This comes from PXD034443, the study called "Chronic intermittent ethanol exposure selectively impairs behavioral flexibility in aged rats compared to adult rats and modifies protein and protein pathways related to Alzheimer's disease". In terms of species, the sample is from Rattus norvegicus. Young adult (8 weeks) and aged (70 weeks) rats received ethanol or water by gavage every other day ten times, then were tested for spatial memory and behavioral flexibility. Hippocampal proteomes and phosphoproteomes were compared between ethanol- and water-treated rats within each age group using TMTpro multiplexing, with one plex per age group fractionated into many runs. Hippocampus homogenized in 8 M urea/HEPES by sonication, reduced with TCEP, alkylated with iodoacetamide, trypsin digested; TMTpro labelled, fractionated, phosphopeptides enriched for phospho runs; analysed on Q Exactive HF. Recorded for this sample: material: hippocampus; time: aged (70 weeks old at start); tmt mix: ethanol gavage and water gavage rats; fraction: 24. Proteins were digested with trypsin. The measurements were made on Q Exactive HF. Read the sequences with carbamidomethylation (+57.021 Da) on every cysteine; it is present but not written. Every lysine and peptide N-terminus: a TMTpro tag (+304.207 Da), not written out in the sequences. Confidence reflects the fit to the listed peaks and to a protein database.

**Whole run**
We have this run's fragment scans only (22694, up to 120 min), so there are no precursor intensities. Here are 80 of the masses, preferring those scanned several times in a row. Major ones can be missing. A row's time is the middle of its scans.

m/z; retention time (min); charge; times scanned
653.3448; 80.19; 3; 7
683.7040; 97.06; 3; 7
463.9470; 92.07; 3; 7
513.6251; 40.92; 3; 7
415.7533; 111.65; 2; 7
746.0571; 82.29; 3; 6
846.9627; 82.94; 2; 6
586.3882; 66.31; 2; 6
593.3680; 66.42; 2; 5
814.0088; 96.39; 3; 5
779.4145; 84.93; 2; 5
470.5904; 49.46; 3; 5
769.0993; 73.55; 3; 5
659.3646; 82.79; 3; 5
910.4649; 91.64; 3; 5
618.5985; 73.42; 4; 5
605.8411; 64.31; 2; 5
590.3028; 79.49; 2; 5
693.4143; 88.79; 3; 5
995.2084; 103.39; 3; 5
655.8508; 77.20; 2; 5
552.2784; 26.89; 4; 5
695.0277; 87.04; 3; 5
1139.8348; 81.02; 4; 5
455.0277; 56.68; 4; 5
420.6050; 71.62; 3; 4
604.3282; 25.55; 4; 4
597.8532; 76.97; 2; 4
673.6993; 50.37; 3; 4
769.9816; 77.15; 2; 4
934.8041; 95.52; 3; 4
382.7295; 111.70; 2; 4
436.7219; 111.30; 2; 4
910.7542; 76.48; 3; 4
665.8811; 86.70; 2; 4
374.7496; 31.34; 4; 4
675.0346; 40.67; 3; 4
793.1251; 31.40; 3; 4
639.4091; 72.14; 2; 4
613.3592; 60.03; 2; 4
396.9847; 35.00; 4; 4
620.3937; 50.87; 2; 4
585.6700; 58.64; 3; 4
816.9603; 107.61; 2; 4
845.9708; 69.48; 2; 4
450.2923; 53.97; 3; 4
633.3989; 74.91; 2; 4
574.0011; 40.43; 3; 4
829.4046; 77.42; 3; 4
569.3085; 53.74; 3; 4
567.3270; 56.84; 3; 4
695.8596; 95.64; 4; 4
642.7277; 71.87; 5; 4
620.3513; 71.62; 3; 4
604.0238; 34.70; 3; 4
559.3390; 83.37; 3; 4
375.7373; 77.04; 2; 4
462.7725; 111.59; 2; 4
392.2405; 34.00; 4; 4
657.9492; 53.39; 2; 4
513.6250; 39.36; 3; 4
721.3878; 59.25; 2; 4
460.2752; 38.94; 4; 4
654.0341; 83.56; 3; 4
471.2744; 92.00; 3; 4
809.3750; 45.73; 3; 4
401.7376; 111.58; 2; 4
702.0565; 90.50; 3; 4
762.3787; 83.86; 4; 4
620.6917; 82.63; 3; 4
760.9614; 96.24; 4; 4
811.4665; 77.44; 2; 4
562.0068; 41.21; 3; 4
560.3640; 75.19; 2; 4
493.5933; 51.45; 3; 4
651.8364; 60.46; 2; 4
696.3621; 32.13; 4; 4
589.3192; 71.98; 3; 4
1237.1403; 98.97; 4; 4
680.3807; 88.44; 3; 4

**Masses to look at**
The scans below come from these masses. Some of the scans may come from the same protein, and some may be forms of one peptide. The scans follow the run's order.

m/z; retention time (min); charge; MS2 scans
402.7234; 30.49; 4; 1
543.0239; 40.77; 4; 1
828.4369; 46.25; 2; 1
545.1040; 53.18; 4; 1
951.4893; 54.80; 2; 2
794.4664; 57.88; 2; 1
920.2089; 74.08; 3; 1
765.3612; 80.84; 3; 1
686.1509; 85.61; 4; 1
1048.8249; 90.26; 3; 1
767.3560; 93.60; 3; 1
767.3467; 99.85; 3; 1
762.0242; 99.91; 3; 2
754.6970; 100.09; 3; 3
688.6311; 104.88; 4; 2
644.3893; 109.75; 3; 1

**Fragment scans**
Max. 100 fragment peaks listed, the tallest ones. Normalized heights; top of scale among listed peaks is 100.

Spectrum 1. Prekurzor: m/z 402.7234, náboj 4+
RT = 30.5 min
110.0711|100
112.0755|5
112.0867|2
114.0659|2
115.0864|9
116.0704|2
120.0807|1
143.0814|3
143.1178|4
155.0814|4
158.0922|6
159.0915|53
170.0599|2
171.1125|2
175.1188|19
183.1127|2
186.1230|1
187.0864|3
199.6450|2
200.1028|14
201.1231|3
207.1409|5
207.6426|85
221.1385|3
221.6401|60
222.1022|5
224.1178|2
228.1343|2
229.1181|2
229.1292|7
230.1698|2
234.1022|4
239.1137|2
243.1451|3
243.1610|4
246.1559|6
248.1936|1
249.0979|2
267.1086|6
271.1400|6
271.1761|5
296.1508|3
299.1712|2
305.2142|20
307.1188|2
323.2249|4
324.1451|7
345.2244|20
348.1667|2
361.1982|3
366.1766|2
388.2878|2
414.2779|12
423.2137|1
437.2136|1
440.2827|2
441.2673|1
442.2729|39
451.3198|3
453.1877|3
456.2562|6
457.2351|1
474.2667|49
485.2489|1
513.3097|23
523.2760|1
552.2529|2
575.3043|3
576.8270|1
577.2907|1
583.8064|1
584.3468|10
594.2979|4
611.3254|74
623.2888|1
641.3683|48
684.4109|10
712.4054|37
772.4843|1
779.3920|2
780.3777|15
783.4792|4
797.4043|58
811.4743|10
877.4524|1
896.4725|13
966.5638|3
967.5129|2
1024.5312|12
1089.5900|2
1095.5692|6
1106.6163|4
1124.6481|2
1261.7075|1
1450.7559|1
Fragment annotation: 175.1188 y1 +R, 246.1559 y2 +A, 345.2244 y3 +V, 474.2667 y4 +E, 611.3254 y5 +H, 797.4043 y6 +W, 896.4725 y7 +V, 967.5129 y8 +A, 1024.5312 y9 +G, 1095.5692 y10 +A, 583.8064 y11^2 +A, 442.2729 b1 +H, 221.6401 b1^2, 513.3097 b2 +A, 584.3468 b3 +A, 641.3683 b4 +G, 712.4054 b5 +A, 811.4743 b6 +V, 158.0922 y1-17, 229.1292 y2-17, 456.2562 y4-18, 457.2351 y4-17, 594.2979 y5-17, 779.3920 y6-18, 780.3777 y6-17, 414.2779 a1, 684.4109 a5, 783.4792 a6, 115.0864 int(AA-28), 143.0814 int(AA), 143.1178 int(AV-28), 171.1125 int(AV), 200.1028 int(AAG), 201.1231 int(EV-28), 228.1343 int(GAV), 229.1181 int(EV), 239.1137 int(HE-28), 249.0979 int(HE-18), 267.1086 int(HE), 271.1400 int(AAGA), 296.1508 int(WH-28), 299.1712 int(AGAV), 324.1451 int(WH), 348.1667 int(HEV-18), 366.1766 int(HEV), 423.2137 int(VWH), 437.2136 int(HEVA), 453.1877 int(WHE), 552.2529 int(VWHE), 110.0711 H immonium, 112.0867 R-17 immonium, 159.0915 W immonium, 305.2142 intact tag
ID: HAAGAVWHEVAR
Confidence: very strong, 99%

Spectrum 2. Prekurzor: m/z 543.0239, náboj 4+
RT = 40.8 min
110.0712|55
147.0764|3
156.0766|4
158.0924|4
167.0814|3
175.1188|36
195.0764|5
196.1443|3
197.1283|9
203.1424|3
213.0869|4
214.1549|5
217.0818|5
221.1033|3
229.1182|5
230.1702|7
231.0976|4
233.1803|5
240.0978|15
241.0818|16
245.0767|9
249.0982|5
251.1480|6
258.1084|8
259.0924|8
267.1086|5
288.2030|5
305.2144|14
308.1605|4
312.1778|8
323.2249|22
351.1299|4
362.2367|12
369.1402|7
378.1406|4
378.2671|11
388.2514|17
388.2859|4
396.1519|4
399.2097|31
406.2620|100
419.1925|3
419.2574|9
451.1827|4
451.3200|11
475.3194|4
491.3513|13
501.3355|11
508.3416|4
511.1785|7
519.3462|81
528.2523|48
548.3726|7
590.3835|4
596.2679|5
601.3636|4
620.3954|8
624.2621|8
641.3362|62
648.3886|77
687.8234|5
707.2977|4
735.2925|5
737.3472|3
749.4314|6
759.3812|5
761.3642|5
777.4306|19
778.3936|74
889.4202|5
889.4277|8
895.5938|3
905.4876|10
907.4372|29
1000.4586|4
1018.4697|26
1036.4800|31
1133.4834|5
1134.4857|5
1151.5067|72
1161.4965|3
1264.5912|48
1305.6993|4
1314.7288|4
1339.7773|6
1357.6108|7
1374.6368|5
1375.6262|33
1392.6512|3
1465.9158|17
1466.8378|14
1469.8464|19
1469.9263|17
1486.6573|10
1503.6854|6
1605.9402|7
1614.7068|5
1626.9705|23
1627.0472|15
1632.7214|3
Fragment annotation: 175.1188 y1 +R, 312.1778 y2 +H, 399.2097 y3 +S, 528.2523 y4 +E, 641.3362 y5 +L, 778.3936 y6 +H, 907.4372 y7 +E, 1036.4800 y8 +E, 1151.5067 y9 +D, 1264.5912 y10 +L, 1392.6512 y11 +Q, 406.2620 b1 +T, 519.3462 b2 +I, 648.3886 b3 +E, 777.4306 b4 +E, 905.4876 b5 +Q, 158.0924 y1-17, 889.4277 y7-18, 1018.4697 y8-18, 1134.4857 y9-17, 1375.6262 y11-17, 687.8234 y11-18^2, 1503.6854 y12-18, 1632.7214 y13-18, 501.3355 b2-18, 378.2671 a1, 491.3513 a2, 620.3954 a3, 749.4314 a4, 217.0818 int(ES), 229.1182 int(LD), 231.0976 int(EE-28), 240.0978 int(EQ-18), 241.0818 int(EE-18), 245.0767 int(DE), 249.0982 int(EH-18), 251.1480 int(HL), 258.1084 int(EQ), 259.0924 int(EE), 267.1086 int(EH), 378.1406 int(EEH-18), 396.1519 int(EEH), 511.1785 int(DEEH), 110.0712 H immonium, 305.2144 intact tag
ID: TIEEQLDEEHLESHR
Confidence: very strong, 99%

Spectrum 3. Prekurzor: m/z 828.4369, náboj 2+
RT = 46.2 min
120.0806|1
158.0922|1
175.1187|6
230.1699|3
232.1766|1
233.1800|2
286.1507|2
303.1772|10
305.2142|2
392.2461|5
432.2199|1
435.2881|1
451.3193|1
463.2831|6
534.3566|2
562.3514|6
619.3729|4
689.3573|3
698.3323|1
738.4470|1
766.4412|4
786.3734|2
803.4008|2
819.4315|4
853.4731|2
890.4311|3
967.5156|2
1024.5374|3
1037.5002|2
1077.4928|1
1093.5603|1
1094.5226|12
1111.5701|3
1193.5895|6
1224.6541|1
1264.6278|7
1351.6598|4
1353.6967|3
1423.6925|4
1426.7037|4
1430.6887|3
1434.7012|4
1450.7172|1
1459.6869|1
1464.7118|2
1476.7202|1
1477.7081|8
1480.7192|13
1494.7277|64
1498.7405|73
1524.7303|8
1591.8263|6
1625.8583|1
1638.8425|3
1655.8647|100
Fragment annotation: 175.1187 y1 +R, 303.1772 y2 +Q, 432.2199 y3 +E, 689.3573 y6 +GSL, 803.4008 y7 +N, 890.4311 y8 +S, 1037.5002 y9 +F, 1094.5226 y10 +G, 1193.5895 y11 +V, 1264.6278 y12 +A, 392.2461 b1 +S, 463.2831 b2 +A, 562.3514 b3 +V, 619.3729 b4 +G, 766.4412 b5 +F, 853.4731 b6 +S, 967.5156 b7 +N, 1024.5374 b8 +G, 1111.5701 b9 +S, 1224.6541 b10 +L, 1353.6967 b11 +E, 158.0922 y1-17, 286.1507 y2-17, 786.3734 y7-17, 1077.4928 y10-17, 1093.5603 b9-18, 435.2881 a2, 534.3566 a3, 738.4470 a5, 819.4315 p-18^2, 1655.8647 p, 120.0806 F immonium, 305.2142 intact tag
ID: SAVGFSNGSLEQR
Confidence: very strong, 99%

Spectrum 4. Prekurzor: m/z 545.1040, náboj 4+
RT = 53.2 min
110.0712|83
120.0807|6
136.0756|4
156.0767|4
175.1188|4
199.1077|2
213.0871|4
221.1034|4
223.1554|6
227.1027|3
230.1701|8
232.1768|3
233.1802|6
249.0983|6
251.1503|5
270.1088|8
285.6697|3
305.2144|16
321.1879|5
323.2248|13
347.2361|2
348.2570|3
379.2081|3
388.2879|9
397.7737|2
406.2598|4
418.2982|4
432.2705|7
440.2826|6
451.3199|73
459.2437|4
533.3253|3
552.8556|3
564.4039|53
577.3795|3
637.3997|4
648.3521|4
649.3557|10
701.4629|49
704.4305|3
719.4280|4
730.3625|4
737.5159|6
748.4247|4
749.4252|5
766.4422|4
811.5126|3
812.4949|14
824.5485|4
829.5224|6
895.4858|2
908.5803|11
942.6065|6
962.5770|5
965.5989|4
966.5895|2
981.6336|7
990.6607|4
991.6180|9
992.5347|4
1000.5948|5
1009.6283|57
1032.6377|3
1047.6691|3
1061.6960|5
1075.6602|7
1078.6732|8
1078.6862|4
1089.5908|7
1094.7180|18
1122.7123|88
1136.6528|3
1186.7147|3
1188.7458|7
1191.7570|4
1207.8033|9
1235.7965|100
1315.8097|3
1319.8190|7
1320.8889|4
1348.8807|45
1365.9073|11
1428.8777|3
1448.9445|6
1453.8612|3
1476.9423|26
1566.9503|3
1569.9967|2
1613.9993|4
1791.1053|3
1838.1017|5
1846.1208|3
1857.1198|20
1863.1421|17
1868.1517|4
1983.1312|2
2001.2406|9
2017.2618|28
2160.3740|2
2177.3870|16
Fragment annotation: 451.3199 y1 +K, 564.4039 y2 +L, 701.4629 y3 +H, 829.5224 y4 +Q, 942.6065 y5 +L, 737.5159 b1 +K, 397.7737 b2^2 +G, 908.5803 b3 +N, 1009.6283 b4 +T, 1122.7123 b5 +L, 1235.7965 b6 +L, 1348.8807 b7 +L, 1476.9423 b8 +Q, 1613.9993 b9 +H, 811.5126 y4-18, 812.4949 y4-17, 991.6180 b4-18, 552.8556 b5-18^2, 981.6336 a4, 1094.7180 a5, 1207.8033 a6, 1320.8889 a7, 1448.9445 a8, 2177.3870 p, 223.1554 int(HL-28), 251.1503 int(HL), 379.2081 int(LQH), 110.0712 H immonium, 305.2144 intact tag
ID: KGNTLLLQHLK
Confidence: very strong, 99%

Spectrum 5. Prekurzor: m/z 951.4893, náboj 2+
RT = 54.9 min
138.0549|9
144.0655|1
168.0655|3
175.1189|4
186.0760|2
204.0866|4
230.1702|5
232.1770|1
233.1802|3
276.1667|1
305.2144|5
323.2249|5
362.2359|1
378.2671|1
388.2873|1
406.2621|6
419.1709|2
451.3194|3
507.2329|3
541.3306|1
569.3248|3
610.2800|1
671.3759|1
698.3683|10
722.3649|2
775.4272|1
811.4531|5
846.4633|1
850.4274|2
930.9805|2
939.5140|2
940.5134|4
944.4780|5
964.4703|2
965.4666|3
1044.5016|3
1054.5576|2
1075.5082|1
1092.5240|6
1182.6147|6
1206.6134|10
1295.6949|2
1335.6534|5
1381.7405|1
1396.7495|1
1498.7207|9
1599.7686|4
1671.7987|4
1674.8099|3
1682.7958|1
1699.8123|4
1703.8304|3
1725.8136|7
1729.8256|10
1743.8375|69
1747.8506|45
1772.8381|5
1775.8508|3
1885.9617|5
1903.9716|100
Fragment annotation: 175.1189 y1 +R, 276.1667 y2 +T, 507.2329 y4 +AC, 406.2621 b1 +T, 569.3248 b2 +Y, 698.3683 b3 +E, 811.4531 b4 +L, 939.5140 b5 +Q, 419.1709 y3-17, 378.2671 a1, 541.3306 a2, 305.2144 intact tag
ID: TYELQNQLTACTR
Confidence: strong, 90%

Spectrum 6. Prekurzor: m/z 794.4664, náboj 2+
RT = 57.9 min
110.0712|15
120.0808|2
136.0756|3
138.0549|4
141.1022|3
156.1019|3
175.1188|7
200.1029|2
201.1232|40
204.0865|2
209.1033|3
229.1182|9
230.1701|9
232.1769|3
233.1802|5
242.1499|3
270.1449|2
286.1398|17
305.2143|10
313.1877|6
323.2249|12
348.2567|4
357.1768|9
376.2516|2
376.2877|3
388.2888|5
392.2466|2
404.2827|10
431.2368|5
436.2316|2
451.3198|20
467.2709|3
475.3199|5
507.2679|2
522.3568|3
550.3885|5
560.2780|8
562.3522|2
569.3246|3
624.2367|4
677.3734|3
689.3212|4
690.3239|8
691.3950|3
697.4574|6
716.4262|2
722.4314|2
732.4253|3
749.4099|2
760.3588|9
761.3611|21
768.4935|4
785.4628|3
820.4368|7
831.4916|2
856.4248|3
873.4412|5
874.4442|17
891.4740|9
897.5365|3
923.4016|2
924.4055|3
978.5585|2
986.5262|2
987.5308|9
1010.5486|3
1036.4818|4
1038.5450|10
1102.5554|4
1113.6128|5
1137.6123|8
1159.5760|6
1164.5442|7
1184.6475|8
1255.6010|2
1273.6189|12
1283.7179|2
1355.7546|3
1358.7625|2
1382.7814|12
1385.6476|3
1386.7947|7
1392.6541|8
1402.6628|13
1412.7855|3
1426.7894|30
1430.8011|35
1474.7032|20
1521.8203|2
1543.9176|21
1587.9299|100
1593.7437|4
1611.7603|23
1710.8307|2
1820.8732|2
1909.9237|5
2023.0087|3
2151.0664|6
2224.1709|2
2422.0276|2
Fragment annotation: 451.3198 y1 +K, 550.3885 y2 +V, 697.4574 y3 +F, 768.4935 y4 +A, 897.5365 y5 +E, 1113.6128 y7 +SE, 1184.6475 y8 +A, 404.2827 b1 +V, 475.3199 b2 +A, 562.3522 b3 +S, 691.3950 b4 +E, 820.4368 b5 +E, 891.4740 b6 +A, 1038.5450 b7 +F, 1137.6123 b8 +V, 376.2877 a1, 1010.5486 a7, 785.4628 p-18^2, 1587.9299 p, 120.0808 F immonium, 305.2143 intact tag
ID: VASEEAFVK
Confidence: strong, 90%

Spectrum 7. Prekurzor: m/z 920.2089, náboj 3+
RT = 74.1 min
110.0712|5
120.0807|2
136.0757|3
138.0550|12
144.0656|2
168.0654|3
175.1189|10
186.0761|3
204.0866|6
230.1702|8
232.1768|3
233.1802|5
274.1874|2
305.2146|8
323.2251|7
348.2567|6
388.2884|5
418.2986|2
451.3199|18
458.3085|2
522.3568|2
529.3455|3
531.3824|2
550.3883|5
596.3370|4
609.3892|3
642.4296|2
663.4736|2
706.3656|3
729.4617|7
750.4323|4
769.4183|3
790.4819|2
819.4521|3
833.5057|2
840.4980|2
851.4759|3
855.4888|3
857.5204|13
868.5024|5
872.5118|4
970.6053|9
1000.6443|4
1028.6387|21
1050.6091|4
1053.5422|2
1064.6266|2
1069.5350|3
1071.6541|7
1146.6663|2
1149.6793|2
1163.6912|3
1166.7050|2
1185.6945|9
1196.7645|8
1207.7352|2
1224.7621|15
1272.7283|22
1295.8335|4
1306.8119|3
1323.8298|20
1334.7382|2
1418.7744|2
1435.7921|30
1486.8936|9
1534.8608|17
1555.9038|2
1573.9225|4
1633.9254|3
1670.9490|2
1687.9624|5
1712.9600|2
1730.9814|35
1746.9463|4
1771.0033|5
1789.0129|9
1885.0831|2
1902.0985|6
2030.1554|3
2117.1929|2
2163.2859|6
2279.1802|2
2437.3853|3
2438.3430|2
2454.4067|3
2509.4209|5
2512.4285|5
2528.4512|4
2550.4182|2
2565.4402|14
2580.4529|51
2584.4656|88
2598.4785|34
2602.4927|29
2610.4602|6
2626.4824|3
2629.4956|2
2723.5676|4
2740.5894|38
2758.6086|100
Fragment annotation: 175.1189 y1 +R, 274.1874 y2 +V, 458.3085 y4 +AI, 529.3455 y5 +A, 642.4296 y6 +L, 729.4617 y7 +S, 857.5204 y8 +Q, 970.6053 y9 +I, 1071.6541 y10 +T, 1185.6945 y11 +N, 1272.7283 y12 +S, 1435.7921 y13 +Y, 1534.8608 y14 +V, 1633.9254 y15 +V, 1730.9814 y16 +P, 2163.2859 y17 +K, 596.3370 b2 +QY, 1028.6387 b3 +K, 1224.7621 b5 +PV, 1323.8298 b6 +V, 1486.8936 b7 +Y, 1573.9225 b8 +S, 1687.9624 b9 +N, 1789.0129 b10 +T, 1902.0985 b11 +I, 2030.1554 b12 +Q, 2117.1929 b13 +S, 840.4980 y8-17, 1418.7744 y13-17, 1712.9600 y16-18, 1207.7352 b5-17, 1306.8119 b6-17, 1555.9038 b8-18, 1670.9490 b9-17, 1771.0033 b10-18, 1885.0831 b11-17, 1000.6443 a3, 1196.7645 a5, 1295.8335 a6, 2758.6086 p, 136.0757 Y immonium, 305.2146 intact tag
ID: QYKPVVYSNTIQSLAAIVR
Confidence: very strong, 99%

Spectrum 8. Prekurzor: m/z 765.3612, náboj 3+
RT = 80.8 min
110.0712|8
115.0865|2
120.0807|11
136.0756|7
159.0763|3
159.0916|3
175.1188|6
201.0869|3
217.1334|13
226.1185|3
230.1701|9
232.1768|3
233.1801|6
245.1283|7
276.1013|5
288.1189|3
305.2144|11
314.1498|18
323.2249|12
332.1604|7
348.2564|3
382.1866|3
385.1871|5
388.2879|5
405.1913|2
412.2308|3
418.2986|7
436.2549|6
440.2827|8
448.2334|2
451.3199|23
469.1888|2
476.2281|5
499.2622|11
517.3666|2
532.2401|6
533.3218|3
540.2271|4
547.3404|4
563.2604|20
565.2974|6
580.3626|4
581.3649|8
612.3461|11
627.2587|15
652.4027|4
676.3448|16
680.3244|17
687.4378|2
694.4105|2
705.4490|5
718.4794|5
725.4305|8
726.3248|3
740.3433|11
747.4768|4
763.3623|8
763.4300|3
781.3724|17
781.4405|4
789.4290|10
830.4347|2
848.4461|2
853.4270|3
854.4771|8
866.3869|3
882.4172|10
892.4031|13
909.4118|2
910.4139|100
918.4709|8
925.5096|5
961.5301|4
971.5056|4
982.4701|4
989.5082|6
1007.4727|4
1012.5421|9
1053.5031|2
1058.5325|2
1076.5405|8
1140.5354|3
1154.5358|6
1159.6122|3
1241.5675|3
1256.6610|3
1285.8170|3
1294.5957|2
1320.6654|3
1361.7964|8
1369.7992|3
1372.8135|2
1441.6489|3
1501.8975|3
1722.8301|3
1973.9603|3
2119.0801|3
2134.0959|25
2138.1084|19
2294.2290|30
Fragment annotation: 175.1188 y1 +R, 469.1888 y3 +M[Oxidation]M[Oxidation], 540.2271 y4 +A, 627.2587 y5 +S, 740.3433 y6 +L, 853.4270 y7 +L, 982.4701 y8 +E, 1053.5031 y9 +A, 1140.5354 y10 +S, 436.2549 b1 +M, 565.2974 b2 +E, 680.3244 b3 +D, 781.3724 b4 +T, 910.4139 b5 +E, 1007.4727 b6 +P, 1154.5358 b7 +F, 1241.5675 b8 +S, 1441.6489 b10 +AE, 405.1913 y3-64, 476.2281 y4-64, 563.2604 y5-64, 676.3448 y6-64, 789.4290 y7-64, 918.4709 y8-64, 989.5082 y9-64, 1076.5405 y10-64, 1320.6654 y12-64, 763.3623 b4-18, 892.4031 b5-18, 1294.5957 b9-18, 882.4172 a5, 288.1189 int(SAE), 314.1498 int(PFS-18), 332.1604 int(PFS), 532.2401 int(PFSAE), 120.0807 F immonium, 305.2144 intact tag
ID: MEDTEPFSAELLSAM[Oxidation]M[Oxidation]R
Confidence: very strong, 99%

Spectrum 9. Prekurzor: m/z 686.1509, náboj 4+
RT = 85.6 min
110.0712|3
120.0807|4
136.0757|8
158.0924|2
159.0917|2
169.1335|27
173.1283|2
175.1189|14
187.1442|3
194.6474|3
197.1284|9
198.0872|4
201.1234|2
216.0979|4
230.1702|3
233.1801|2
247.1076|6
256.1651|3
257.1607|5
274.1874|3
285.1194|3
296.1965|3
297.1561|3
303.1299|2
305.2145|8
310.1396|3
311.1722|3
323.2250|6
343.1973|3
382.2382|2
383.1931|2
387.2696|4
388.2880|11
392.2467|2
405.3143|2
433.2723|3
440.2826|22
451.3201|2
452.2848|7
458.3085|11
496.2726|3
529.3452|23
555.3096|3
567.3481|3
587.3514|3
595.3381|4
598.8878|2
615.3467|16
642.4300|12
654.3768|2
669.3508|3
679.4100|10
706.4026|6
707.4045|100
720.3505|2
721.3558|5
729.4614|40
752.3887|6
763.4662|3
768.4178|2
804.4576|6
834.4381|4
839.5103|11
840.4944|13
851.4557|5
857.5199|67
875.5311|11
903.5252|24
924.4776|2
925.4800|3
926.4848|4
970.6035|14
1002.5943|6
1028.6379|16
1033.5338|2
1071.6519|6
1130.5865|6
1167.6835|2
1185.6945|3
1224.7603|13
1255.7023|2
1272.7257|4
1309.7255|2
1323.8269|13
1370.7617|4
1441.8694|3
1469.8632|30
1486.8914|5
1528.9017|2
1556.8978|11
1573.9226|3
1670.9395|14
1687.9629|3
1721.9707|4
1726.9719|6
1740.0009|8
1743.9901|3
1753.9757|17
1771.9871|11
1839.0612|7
Relative to scan 7, this peptide measures about 17.03 Da lighter. The peaks in common include that scan's y2, y4, y5, y6, y7, y8, y9 and y10. Moved by the same mass: scan 7's b9 to 1670.9395, b10 to 1771.9871, y12 to 1255.7023.
Fragment annotation: 175.1189 y1 +R, 274.1874 y2 +V, 387.2696 y3 +I, 458.3085 y4 +A, 529.3452 y5 +A, 642.4300 y6 +L, 729.4614 y7 +S, 857.5199 y8 +Q, 970.6035 y9 +I, 1071.6519 y10 +T, 1255.7023 y12 +SN[Ammonia-loss], 433.2723 b1 +Q, 1028.6379 b3 +YK, 1224.7603 b5 +PV, 1323.8269 b6 +V, 1486.8914 b7 +Y, 1573.9226 b8 +S, 1670.9395 b9 +N[Ammonia-loss], 1771.9871 b10 +T, 158.0924 y1-17, 257.1607 y2-17, 839.5103 y8-18, 840.4944 y8-17, 1469.8632 b7-17, 1556.8978 b8-17, 1753.9757 b10-18, 1743.9901 a10, 169.1335 int(PV-28), 173.1283 int(SL-28), 197.1284 int(PV), 198.0872 int(QS-18), 201.1234 int(SL), 216.0979 int(QS), 256.1651 int(LAA), 296.1965 int(PVV), 343.1973 int(TIQ), 136.0757 Y immonium, 305.2145 intact tag
ID: QYKPVVYSN[Ammonia-loss]TIQSLAAIVR
Confidence: weak, 60%

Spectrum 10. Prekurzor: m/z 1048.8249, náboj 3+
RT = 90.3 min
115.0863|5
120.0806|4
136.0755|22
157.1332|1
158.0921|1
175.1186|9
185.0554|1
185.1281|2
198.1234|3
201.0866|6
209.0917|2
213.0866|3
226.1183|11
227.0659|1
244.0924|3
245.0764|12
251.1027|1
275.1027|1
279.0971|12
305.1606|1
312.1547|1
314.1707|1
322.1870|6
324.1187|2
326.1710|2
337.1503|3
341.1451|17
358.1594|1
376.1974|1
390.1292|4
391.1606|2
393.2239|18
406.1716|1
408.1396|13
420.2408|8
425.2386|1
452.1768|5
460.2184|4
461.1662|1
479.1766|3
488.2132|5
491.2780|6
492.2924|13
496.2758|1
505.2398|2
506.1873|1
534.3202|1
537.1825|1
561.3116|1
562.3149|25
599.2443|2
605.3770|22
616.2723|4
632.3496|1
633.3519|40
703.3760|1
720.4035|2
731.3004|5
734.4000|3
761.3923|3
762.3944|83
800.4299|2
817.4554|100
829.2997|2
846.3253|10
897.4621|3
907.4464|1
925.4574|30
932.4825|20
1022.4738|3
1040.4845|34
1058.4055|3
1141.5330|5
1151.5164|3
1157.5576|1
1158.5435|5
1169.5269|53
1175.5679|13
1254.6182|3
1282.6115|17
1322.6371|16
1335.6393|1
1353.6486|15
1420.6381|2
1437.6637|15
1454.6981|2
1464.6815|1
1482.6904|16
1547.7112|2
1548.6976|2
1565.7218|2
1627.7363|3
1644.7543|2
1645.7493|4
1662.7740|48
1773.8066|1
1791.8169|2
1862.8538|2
Fragment annotation: 175.1186 y1 +R, 322.1870 y2 +F, 393.2239 y3 +A, 492.2924 y4 +V, 605.3770 y5 +I, 720.4035 y6 +D, 817.4554 y7 +P, 932.4825 y8 +D, 1175.5679 y10 +QD, 1322.6371 y11 +F, 1437.6637 y12 +D, 1565.7218 y13 +Q, 1662.7740 y14 +P, 1791.8169 y15 +E, 1862.8538 y16 +A, 420.2408 b1 +D, 491.2780 b2 +A, 562.3149 b3 +A, 633.3519 b4 +A, 762.3944 b5 +E, 925.4574 b6 +Y, 1040.4845 b7 +D, 1169.5269 b8 +E, 1282.6115 b9 +L, 1353.6486 b10 +A, 1482.6904 b11 +E, 158.0921 y1-17, 305.1606 y2-17, 376.1974 y3-17, 703.3760 y6-17, 800.4299 y7-17, 1157.5576 y10-18, 1158.5435 y10-17, 1420.6381 y12-17, 1547.7112 y13-18, 1548.6976 y13-17, 1644.7543 y14-18, 1645.7493 y14-17, 1773.8066 y15-18, 907.4464 b6-18, 1022.4738 b7-18, 1151.5164 b8-18, 1335.6393 b10-18, 1464.6815 b11-18, 534.3202 a3, 734.4000 a5, 897.4621 a6, 1141.5330 a8, 1254.6182 a9, 1454.6981 a11, 157.1332 int(LA-28), 185.1281 int(LA), 198.1234 int(PQ-28), 201.0866 int(AE), 213.0866 int(DP), 226.1183 int(PQ), 227.0659 int(DE-18), 244.0924 int(QD), 245.0764 int(DE), 251.1027 int(YD-28), 279.0971 int(YD), 314.1707 int(ELA), 326.1710 int(PDI), 341.1451 int(PQD), 358.1594 int(DEL), 390.1292 int(EYD-18), 391.1606 int(QDF), 408.1396 int(EYD), 425.2386 int(PDIV), 479.1766 int(AEYD), 488.2132 int(PQDF), 496.2758 int(PDIVA), 506.1873 int(DFQD), 537.1825 int(EYDE), 616.2723 int(PQDFQ), 731.3004 int(PQDFQD), 120.0806 F immonium, 136.0755 Y immonium
ID: DAAAEYDELAEPQDFQDDPDIVAFR
Confidence: very strong, 99%

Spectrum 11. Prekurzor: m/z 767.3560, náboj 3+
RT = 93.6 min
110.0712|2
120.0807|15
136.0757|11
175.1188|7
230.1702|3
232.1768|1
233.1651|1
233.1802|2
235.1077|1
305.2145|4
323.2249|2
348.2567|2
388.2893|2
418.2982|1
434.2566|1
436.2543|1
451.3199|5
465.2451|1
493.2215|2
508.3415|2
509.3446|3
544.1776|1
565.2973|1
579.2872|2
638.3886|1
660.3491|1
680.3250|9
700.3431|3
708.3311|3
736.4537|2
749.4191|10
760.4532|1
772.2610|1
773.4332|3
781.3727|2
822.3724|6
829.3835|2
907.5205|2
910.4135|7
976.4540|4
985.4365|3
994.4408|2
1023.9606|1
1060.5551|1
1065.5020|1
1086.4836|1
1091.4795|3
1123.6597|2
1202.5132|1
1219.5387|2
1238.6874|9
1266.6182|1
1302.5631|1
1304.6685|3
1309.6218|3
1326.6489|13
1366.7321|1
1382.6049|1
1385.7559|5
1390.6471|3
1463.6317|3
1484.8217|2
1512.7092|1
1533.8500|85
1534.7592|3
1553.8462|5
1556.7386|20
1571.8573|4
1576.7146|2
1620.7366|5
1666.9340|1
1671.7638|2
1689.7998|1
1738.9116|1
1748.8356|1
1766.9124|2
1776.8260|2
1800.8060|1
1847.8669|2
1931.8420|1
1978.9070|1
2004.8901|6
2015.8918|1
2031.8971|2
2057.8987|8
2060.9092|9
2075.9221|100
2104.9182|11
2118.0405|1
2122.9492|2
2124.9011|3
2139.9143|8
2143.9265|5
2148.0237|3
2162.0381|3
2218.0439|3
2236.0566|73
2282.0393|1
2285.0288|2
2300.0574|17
Fragment annotation: 175.1188 y1 +R, 1390.6471 y12, 1620.7366 y14 +TE, 436.2543 b1 +M, 565.2973 b2 +E, 680.3250 b3 +D, 781.3727 b4 +T, 910.4135 b5 +E, 1463.6317 b10, 1576.7146 b11 +L, 1689.7998 b12 +L, 1776.8260 b13 +S, 1847.8669 b14 +A, 660.3491 y6-64, 773.4332 y7-64, 1326.6489 y12-64, 1556.7386 y14-64, 1671.7638 y15-64, 1800.8060 y16-64, 1748.8356 a13, 2300.0574 p, 120.0807 F immonium, 305.2145 intact tag
ID: MEDTEPFSAELLSAM[Oxidation]MR + a sodium ion in place of a proton (+21.982 Da) (site open)
Confidence: very weak, 20%
Also possible: MEDTEPFSAELLSAMM[Oxidation]R + a sodium ion in place of a proton (+21.982 Da) (site open) - very weak, 20%
The peaks do not settle the modification site.

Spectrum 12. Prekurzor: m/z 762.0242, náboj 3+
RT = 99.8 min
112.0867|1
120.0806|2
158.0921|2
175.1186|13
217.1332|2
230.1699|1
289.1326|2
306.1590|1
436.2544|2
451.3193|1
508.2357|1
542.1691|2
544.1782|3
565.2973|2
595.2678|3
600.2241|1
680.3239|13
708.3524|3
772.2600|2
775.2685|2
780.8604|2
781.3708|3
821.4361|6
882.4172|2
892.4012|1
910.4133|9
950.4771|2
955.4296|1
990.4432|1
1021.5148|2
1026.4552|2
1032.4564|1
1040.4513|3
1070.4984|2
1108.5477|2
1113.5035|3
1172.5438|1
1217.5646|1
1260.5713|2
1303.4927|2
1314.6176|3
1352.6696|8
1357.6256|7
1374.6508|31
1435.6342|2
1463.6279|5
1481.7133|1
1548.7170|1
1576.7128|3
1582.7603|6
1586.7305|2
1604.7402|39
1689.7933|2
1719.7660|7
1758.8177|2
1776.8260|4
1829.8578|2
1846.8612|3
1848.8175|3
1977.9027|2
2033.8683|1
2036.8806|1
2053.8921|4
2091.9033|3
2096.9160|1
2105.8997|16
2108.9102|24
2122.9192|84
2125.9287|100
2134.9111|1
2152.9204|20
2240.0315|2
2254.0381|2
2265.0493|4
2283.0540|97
Compared with scan 8, the neutral mass is about 10.01 Da lighter. Recurring here: scan 8's b1, b2, b3, b4 and y1.
Fragment annotation: 175.1186 y1 +R, 306.1590 y2 +M, 508.2357 y4 +AM, 595.2678 y5 +S, 708.3524 y6 +L, 821.4361 y7 +L, 950.4771 y8 +E, 1021.5148 y9 +A, 1108.5477 y10 +S, 1352.6696 y12 +PF, 1604.7402 y14 +TE[Cation:Na], 1719.7660 y15 +D, 1848.8175 y16 +E, 436.2544 b1 +M, 565.2973 b2 +E, 680.3239 b3 +D, 781.3708 b4 +T, 1463.6279 b10, 1576.7128 b11 +L, 1689.7933 b12 +L, 1776.8260 b13 +S, 158.0921 y1-17, 289.1326 y2-17, 1586.7305 y14-18, 1758.8177 b13-18, 1829.8578 b14-18, 1435.6342 a10, 1548.7170 a11, 112.0867 R-17 immonium, 120.0806 F immonium
ID: MEDTEPFSAELLSAMMR with a sodium ion in place of a proton (+21.982 Da); the site is not settled
Confidence: strong, 90%

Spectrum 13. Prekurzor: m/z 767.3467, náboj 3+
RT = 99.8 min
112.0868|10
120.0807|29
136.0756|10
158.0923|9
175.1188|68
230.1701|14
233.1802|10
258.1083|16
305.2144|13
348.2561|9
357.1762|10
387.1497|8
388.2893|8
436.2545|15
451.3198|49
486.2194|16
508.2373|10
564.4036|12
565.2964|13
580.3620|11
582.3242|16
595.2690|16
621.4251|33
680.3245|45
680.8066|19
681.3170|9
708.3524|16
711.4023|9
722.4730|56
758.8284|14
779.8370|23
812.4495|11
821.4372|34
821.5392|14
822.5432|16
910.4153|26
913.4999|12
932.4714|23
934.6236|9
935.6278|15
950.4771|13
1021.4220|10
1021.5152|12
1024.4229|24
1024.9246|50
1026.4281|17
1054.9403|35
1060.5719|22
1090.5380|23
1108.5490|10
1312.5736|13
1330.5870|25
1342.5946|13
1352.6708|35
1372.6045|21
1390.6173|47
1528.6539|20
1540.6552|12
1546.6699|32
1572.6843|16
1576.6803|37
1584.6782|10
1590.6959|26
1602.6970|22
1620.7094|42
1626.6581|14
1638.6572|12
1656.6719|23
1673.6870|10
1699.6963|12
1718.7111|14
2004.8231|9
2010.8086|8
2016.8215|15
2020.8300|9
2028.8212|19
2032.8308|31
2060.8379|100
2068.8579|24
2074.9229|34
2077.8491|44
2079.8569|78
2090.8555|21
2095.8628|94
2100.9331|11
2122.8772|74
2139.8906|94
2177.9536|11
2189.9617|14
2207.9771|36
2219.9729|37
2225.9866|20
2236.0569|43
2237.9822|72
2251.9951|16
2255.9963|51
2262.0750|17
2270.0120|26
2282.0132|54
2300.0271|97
Against scan 8, the neutral mass is about 5.96 Da heavier. The peaks in common include scan 8's b1, b2, b3 and y1.
Fragment annotation: 175.1188 y1 +R, 508.2373 y4 +AMM, 595.2690 y5 +S, 708.3524 y6 +L, 821.4372 y7 +L, 950.4771 y8 +E, 1021.5152 y9 +A, 1108.5490 y10 +S, 1352.6708 y12 +PF, 1620.7094 y14 +TE[Cation:Ca], 436.2545 b1 +M, 565.2964 b2 +E, 680.3245 b3 +D, 158.0923 y1-17, 932.4714 y8-18, 1090.5380 y10-18, 1602.6970 y14-18, 1718.7111 y15-17, 2300.0271 p, 112.0868 R-17 immonium, 120.0807 F immonium, 305.2144 intact tag
ID: MEDTEPFSAELLSAMMR with a calcium ion in place of two protons (+37.947 Da); the site is not settled
Confidence: strong, 90%

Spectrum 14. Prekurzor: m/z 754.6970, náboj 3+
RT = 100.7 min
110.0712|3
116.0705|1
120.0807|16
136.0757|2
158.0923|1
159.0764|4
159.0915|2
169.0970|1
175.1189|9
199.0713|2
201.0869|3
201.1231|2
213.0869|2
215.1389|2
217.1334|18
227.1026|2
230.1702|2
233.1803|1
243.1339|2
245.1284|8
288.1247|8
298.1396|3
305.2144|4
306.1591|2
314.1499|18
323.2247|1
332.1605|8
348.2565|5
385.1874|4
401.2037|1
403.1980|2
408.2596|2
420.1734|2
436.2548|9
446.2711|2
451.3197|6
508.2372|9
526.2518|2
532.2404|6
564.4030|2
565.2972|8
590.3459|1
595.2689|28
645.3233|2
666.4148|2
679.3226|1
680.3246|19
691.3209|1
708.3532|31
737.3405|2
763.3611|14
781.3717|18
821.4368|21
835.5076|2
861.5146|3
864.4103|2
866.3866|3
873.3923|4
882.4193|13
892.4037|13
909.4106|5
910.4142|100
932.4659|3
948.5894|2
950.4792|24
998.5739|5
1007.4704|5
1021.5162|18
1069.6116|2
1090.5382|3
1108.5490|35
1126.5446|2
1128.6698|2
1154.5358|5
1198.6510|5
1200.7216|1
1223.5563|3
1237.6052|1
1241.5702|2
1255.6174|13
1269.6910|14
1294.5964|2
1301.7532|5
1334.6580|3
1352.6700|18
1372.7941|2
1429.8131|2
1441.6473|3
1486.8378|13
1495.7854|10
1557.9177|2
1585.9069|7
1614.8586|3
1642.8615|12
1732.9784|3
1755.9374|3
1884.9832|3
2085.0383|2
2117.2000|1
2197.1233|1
Against scan 12, the neutral mass is about 21.98 Da lighter. The peaks in common include that scan's y4, y5, y6, y7, y8, y9, y10 and y12. Shifted by that mass: that scan's b10 to 1441.6473.
Fragment annotation: 175.1189 y1 +R, 306.1591 y2 +M, 508.2372 y4 +AM, 595.2689 y5 +S, 298.1396 y5^2, 708.3532 y6 +L, 821.4368 y7 +L, 950.4792 y8 +E, 1021.5162 y9 +A, 1108.5490 y10 +S, 1255.6174 y11 +F, 1352.6700 y12 +P, 436.2548 b1 +M, 565.2972 b2 +E, 680.3246 b3 +D, 781.3717 b4 +T, 910.4142 b5 +E, 1007.4704 b6 +P, 1154.5358 b7 +F, 1241.5702 b8 +S, 1441.6473 b10 +AE, 158.0923 y1-17, 420.1734 y3-17, 691.3209 y6-17, 932.4659 y8-18, 1090.5382 y10-18, 1237.6052 y11-18, 1334.6580 y12-18, 763.3611 b4-18, 892.4037 b5-18, 1223.5563 b8-18, 1294.5964 b9-18, 408.2596 a1, 882.4193 a5, 1126.5446 a7, 159.0764 int(SA), 201.0869 int(AE), 201.1231 int(LS), 215.1389 int(EL-28), 217.1334 int(PF-28), 227.1026 int(EP), 243.1339 int(EL), 245.1284 int(PF), 314.1499 int(PFS-18), 332.1605 int(PFS), 401.2037 int(SAEL), 403.1980 int(PFSA), 532.2404 int(PFSAE), 645.3233 int(PFSAEL), 120.0807 F immonium, 305.2144 intact tag
ID: MEDTEPFSAELLSAMMR
Confidence: very strong, 99%

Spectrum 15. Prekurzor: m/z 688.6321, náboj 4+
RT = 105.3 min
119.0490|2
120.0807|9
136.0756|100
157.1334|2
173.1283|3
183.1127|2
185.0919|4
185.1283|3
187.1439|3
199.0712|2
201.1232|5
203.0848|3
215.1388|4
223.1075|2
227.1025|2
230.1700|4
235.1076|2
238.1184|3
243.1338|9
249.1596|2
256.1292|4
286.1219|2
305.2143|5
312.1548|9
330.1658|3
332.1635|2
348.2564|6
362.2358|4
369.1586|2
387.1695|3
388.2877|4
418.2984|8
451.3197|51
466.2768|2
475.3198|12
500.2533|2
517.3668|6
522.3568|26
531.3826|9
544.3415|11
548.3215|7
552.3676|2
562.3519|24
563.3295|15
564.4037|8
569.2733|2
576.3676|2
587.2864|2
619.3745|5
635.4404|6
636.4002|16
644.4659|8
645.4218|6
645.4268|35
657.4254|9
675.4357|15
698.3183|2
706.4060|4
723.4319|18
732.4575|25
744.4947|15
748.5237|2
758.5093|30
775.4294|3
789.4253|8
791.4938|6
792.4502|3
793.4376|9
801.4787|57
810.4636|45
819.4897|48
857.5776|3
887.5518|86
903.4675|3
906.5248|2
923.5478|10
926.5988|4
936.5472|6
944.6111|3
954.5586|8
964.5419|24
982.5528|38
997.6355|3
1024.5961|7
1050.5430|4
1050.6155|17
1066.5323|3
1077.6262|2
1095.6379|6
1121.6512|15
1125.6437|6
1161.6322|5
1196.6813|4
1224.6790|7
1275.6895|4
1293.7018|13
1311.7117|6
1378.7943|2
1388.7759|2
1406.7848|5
Fragment annotation: 451.3197 y1 +K, 522.3568 y2 +A, 636.4002 y3 +N, 723.4319 y4 +S, 810.4636 y5 +S, 923.5478 y6 +I, 1024.5961 y7 +T, 1125.6437 y8 +T, 563.3295 y8^2, 1196.6813 y9 +A, 362.2358 b1 +G, 475.3198 b2 +I, 562.3519 b3 +S, 675.4357 b4 +L, 732.4575 b5 +G, 819.4897 b6 +S, 982.5528 b7 +Y, 1095.6379 b8 +L, 1224.6790 b9 +E, 1311.7117 b10 +S, 619.3745 y3-17, 706.4060 y4-17, 792.4502 y5-18, 793.4376 y5-17, 906.5248 y6-17, 544.3415 b3-18, 657.4254 b4-18, 801.4787 b6-18, 964.5419 b7-18, 1077.6262 b8-18, 1293.7018 b10-18, 1406.7848 b11-18, 791.4938 a6, 954.5586 a7, 173.1283 int(IS-28), 183.1127 int(IS-18), 187.1439 int(TI-28), 201.1232 int(IS), 203.0848 int(MA), 215.1388 int(TI), 243.1338 int(LE), 312.1548 int(LES-18), 330.1658 int(LES), 332.1635 int(SLM), 136.0756 Y immonium, 305.2143 intact tag
ID: GISLGSYLESLMATTISSNAK
Confidence: very strong, 99%

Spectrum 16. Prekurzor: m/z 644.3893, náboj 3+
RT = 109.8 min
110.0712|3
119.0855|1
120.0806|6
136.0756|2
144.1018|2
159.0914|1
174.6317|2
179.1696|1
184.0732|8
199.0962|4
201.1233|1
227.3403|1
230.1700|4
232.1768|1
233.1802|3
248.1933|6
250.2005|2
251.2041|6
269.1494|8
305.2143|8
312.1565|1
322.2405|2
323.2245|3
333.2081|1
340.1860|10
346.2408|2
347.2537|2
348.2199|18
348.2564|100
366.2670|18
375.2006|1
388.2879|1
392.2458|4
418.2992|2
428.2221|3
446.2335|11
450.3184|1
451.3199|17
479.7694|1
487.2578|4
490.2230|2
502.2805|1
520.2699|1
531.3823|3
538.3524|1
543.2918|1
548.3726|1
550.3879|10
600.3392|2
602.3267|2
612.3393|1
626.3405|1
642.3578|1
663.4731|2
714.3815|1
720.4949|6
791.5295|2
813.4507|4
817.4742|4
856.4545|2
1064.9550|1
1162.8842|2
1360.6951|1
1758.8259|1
Fragment annotation: -
ID: no confident match

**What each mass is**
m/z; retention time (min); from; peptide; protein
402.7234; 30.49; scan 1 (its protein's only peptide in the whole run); HAAGAVWHEVAR; Ccdc85c (rests on one peptide)
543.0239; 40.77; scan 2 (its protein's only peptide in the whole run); TIEEQLDEEHLESHR; Pakap (rests on one peptide)
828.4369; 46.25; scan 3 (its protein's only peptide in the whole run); SAVGFSNGSLEQR; Gprc5b (rests on one peptide)
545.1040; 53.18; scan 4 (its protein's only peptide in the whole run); KGNTLLLQHLK; Ube2q1 (rests on one peptide)
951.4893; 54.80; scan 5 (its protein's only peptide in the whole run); TYELQNQLTACTR; Fsd1 (rests on one peptide)
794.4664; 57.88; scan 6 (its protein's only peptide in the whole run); VASEEAFVK; Cltb (rests on one peptide)
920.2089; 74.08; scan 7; QYKPVVYSNTIQSLAAIVR; Gnao1
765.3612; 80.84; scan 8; MEDTEPFSAELLSAM[Oxidation]M[Oxidation]R; Gnao1
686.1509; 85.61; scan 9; QYKPVVYSN[Ammonia-loss]TIQSLAAIVR (uncertain); Gnao1, if the peptide is right
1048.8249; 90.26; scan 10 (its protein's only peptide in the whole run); DAAAEYDELAEPQDFQDDPDIVAFR; Dctn4 (rests on one peptide)
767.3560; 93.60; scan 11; MEDTEPFSAELLSAM[Oxidation]MR and a sodium ion in place of a proton (+21.982 Da), position not fixed by the fragments (only a guess); Gnao1, if the peptide is right
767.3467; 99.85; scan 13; MEDTEPFSAELLSAMMR, carrying a calcium ion in place of two protons (+37.947 Da) at an undetermined site; Gnao1
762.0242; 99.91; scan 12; MEDTEPFSAELLSAMMR and a sodium ion in place of a proton (+21.982 Da), position not fixed by the fragments; Gnao1
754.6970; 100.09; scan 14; MEDTEPFSAELLSAMMR; Gnao1
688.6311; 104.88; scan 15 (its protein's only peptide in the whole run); GISLGSYLESLMATTISSNAK; Prelid3a (rests on one peptide)
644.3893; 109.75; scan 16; unknown; -

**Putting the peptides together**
- Scans 7, 8, 12, 13 and 14: 2 peptides of Guanine nucleotide-binding protein G(o) subunit alpha (Gnao1, P59215). These scans cover residues 68-86 and 114-130 of its 354 residues. Scans 9 and 11 may belong here too.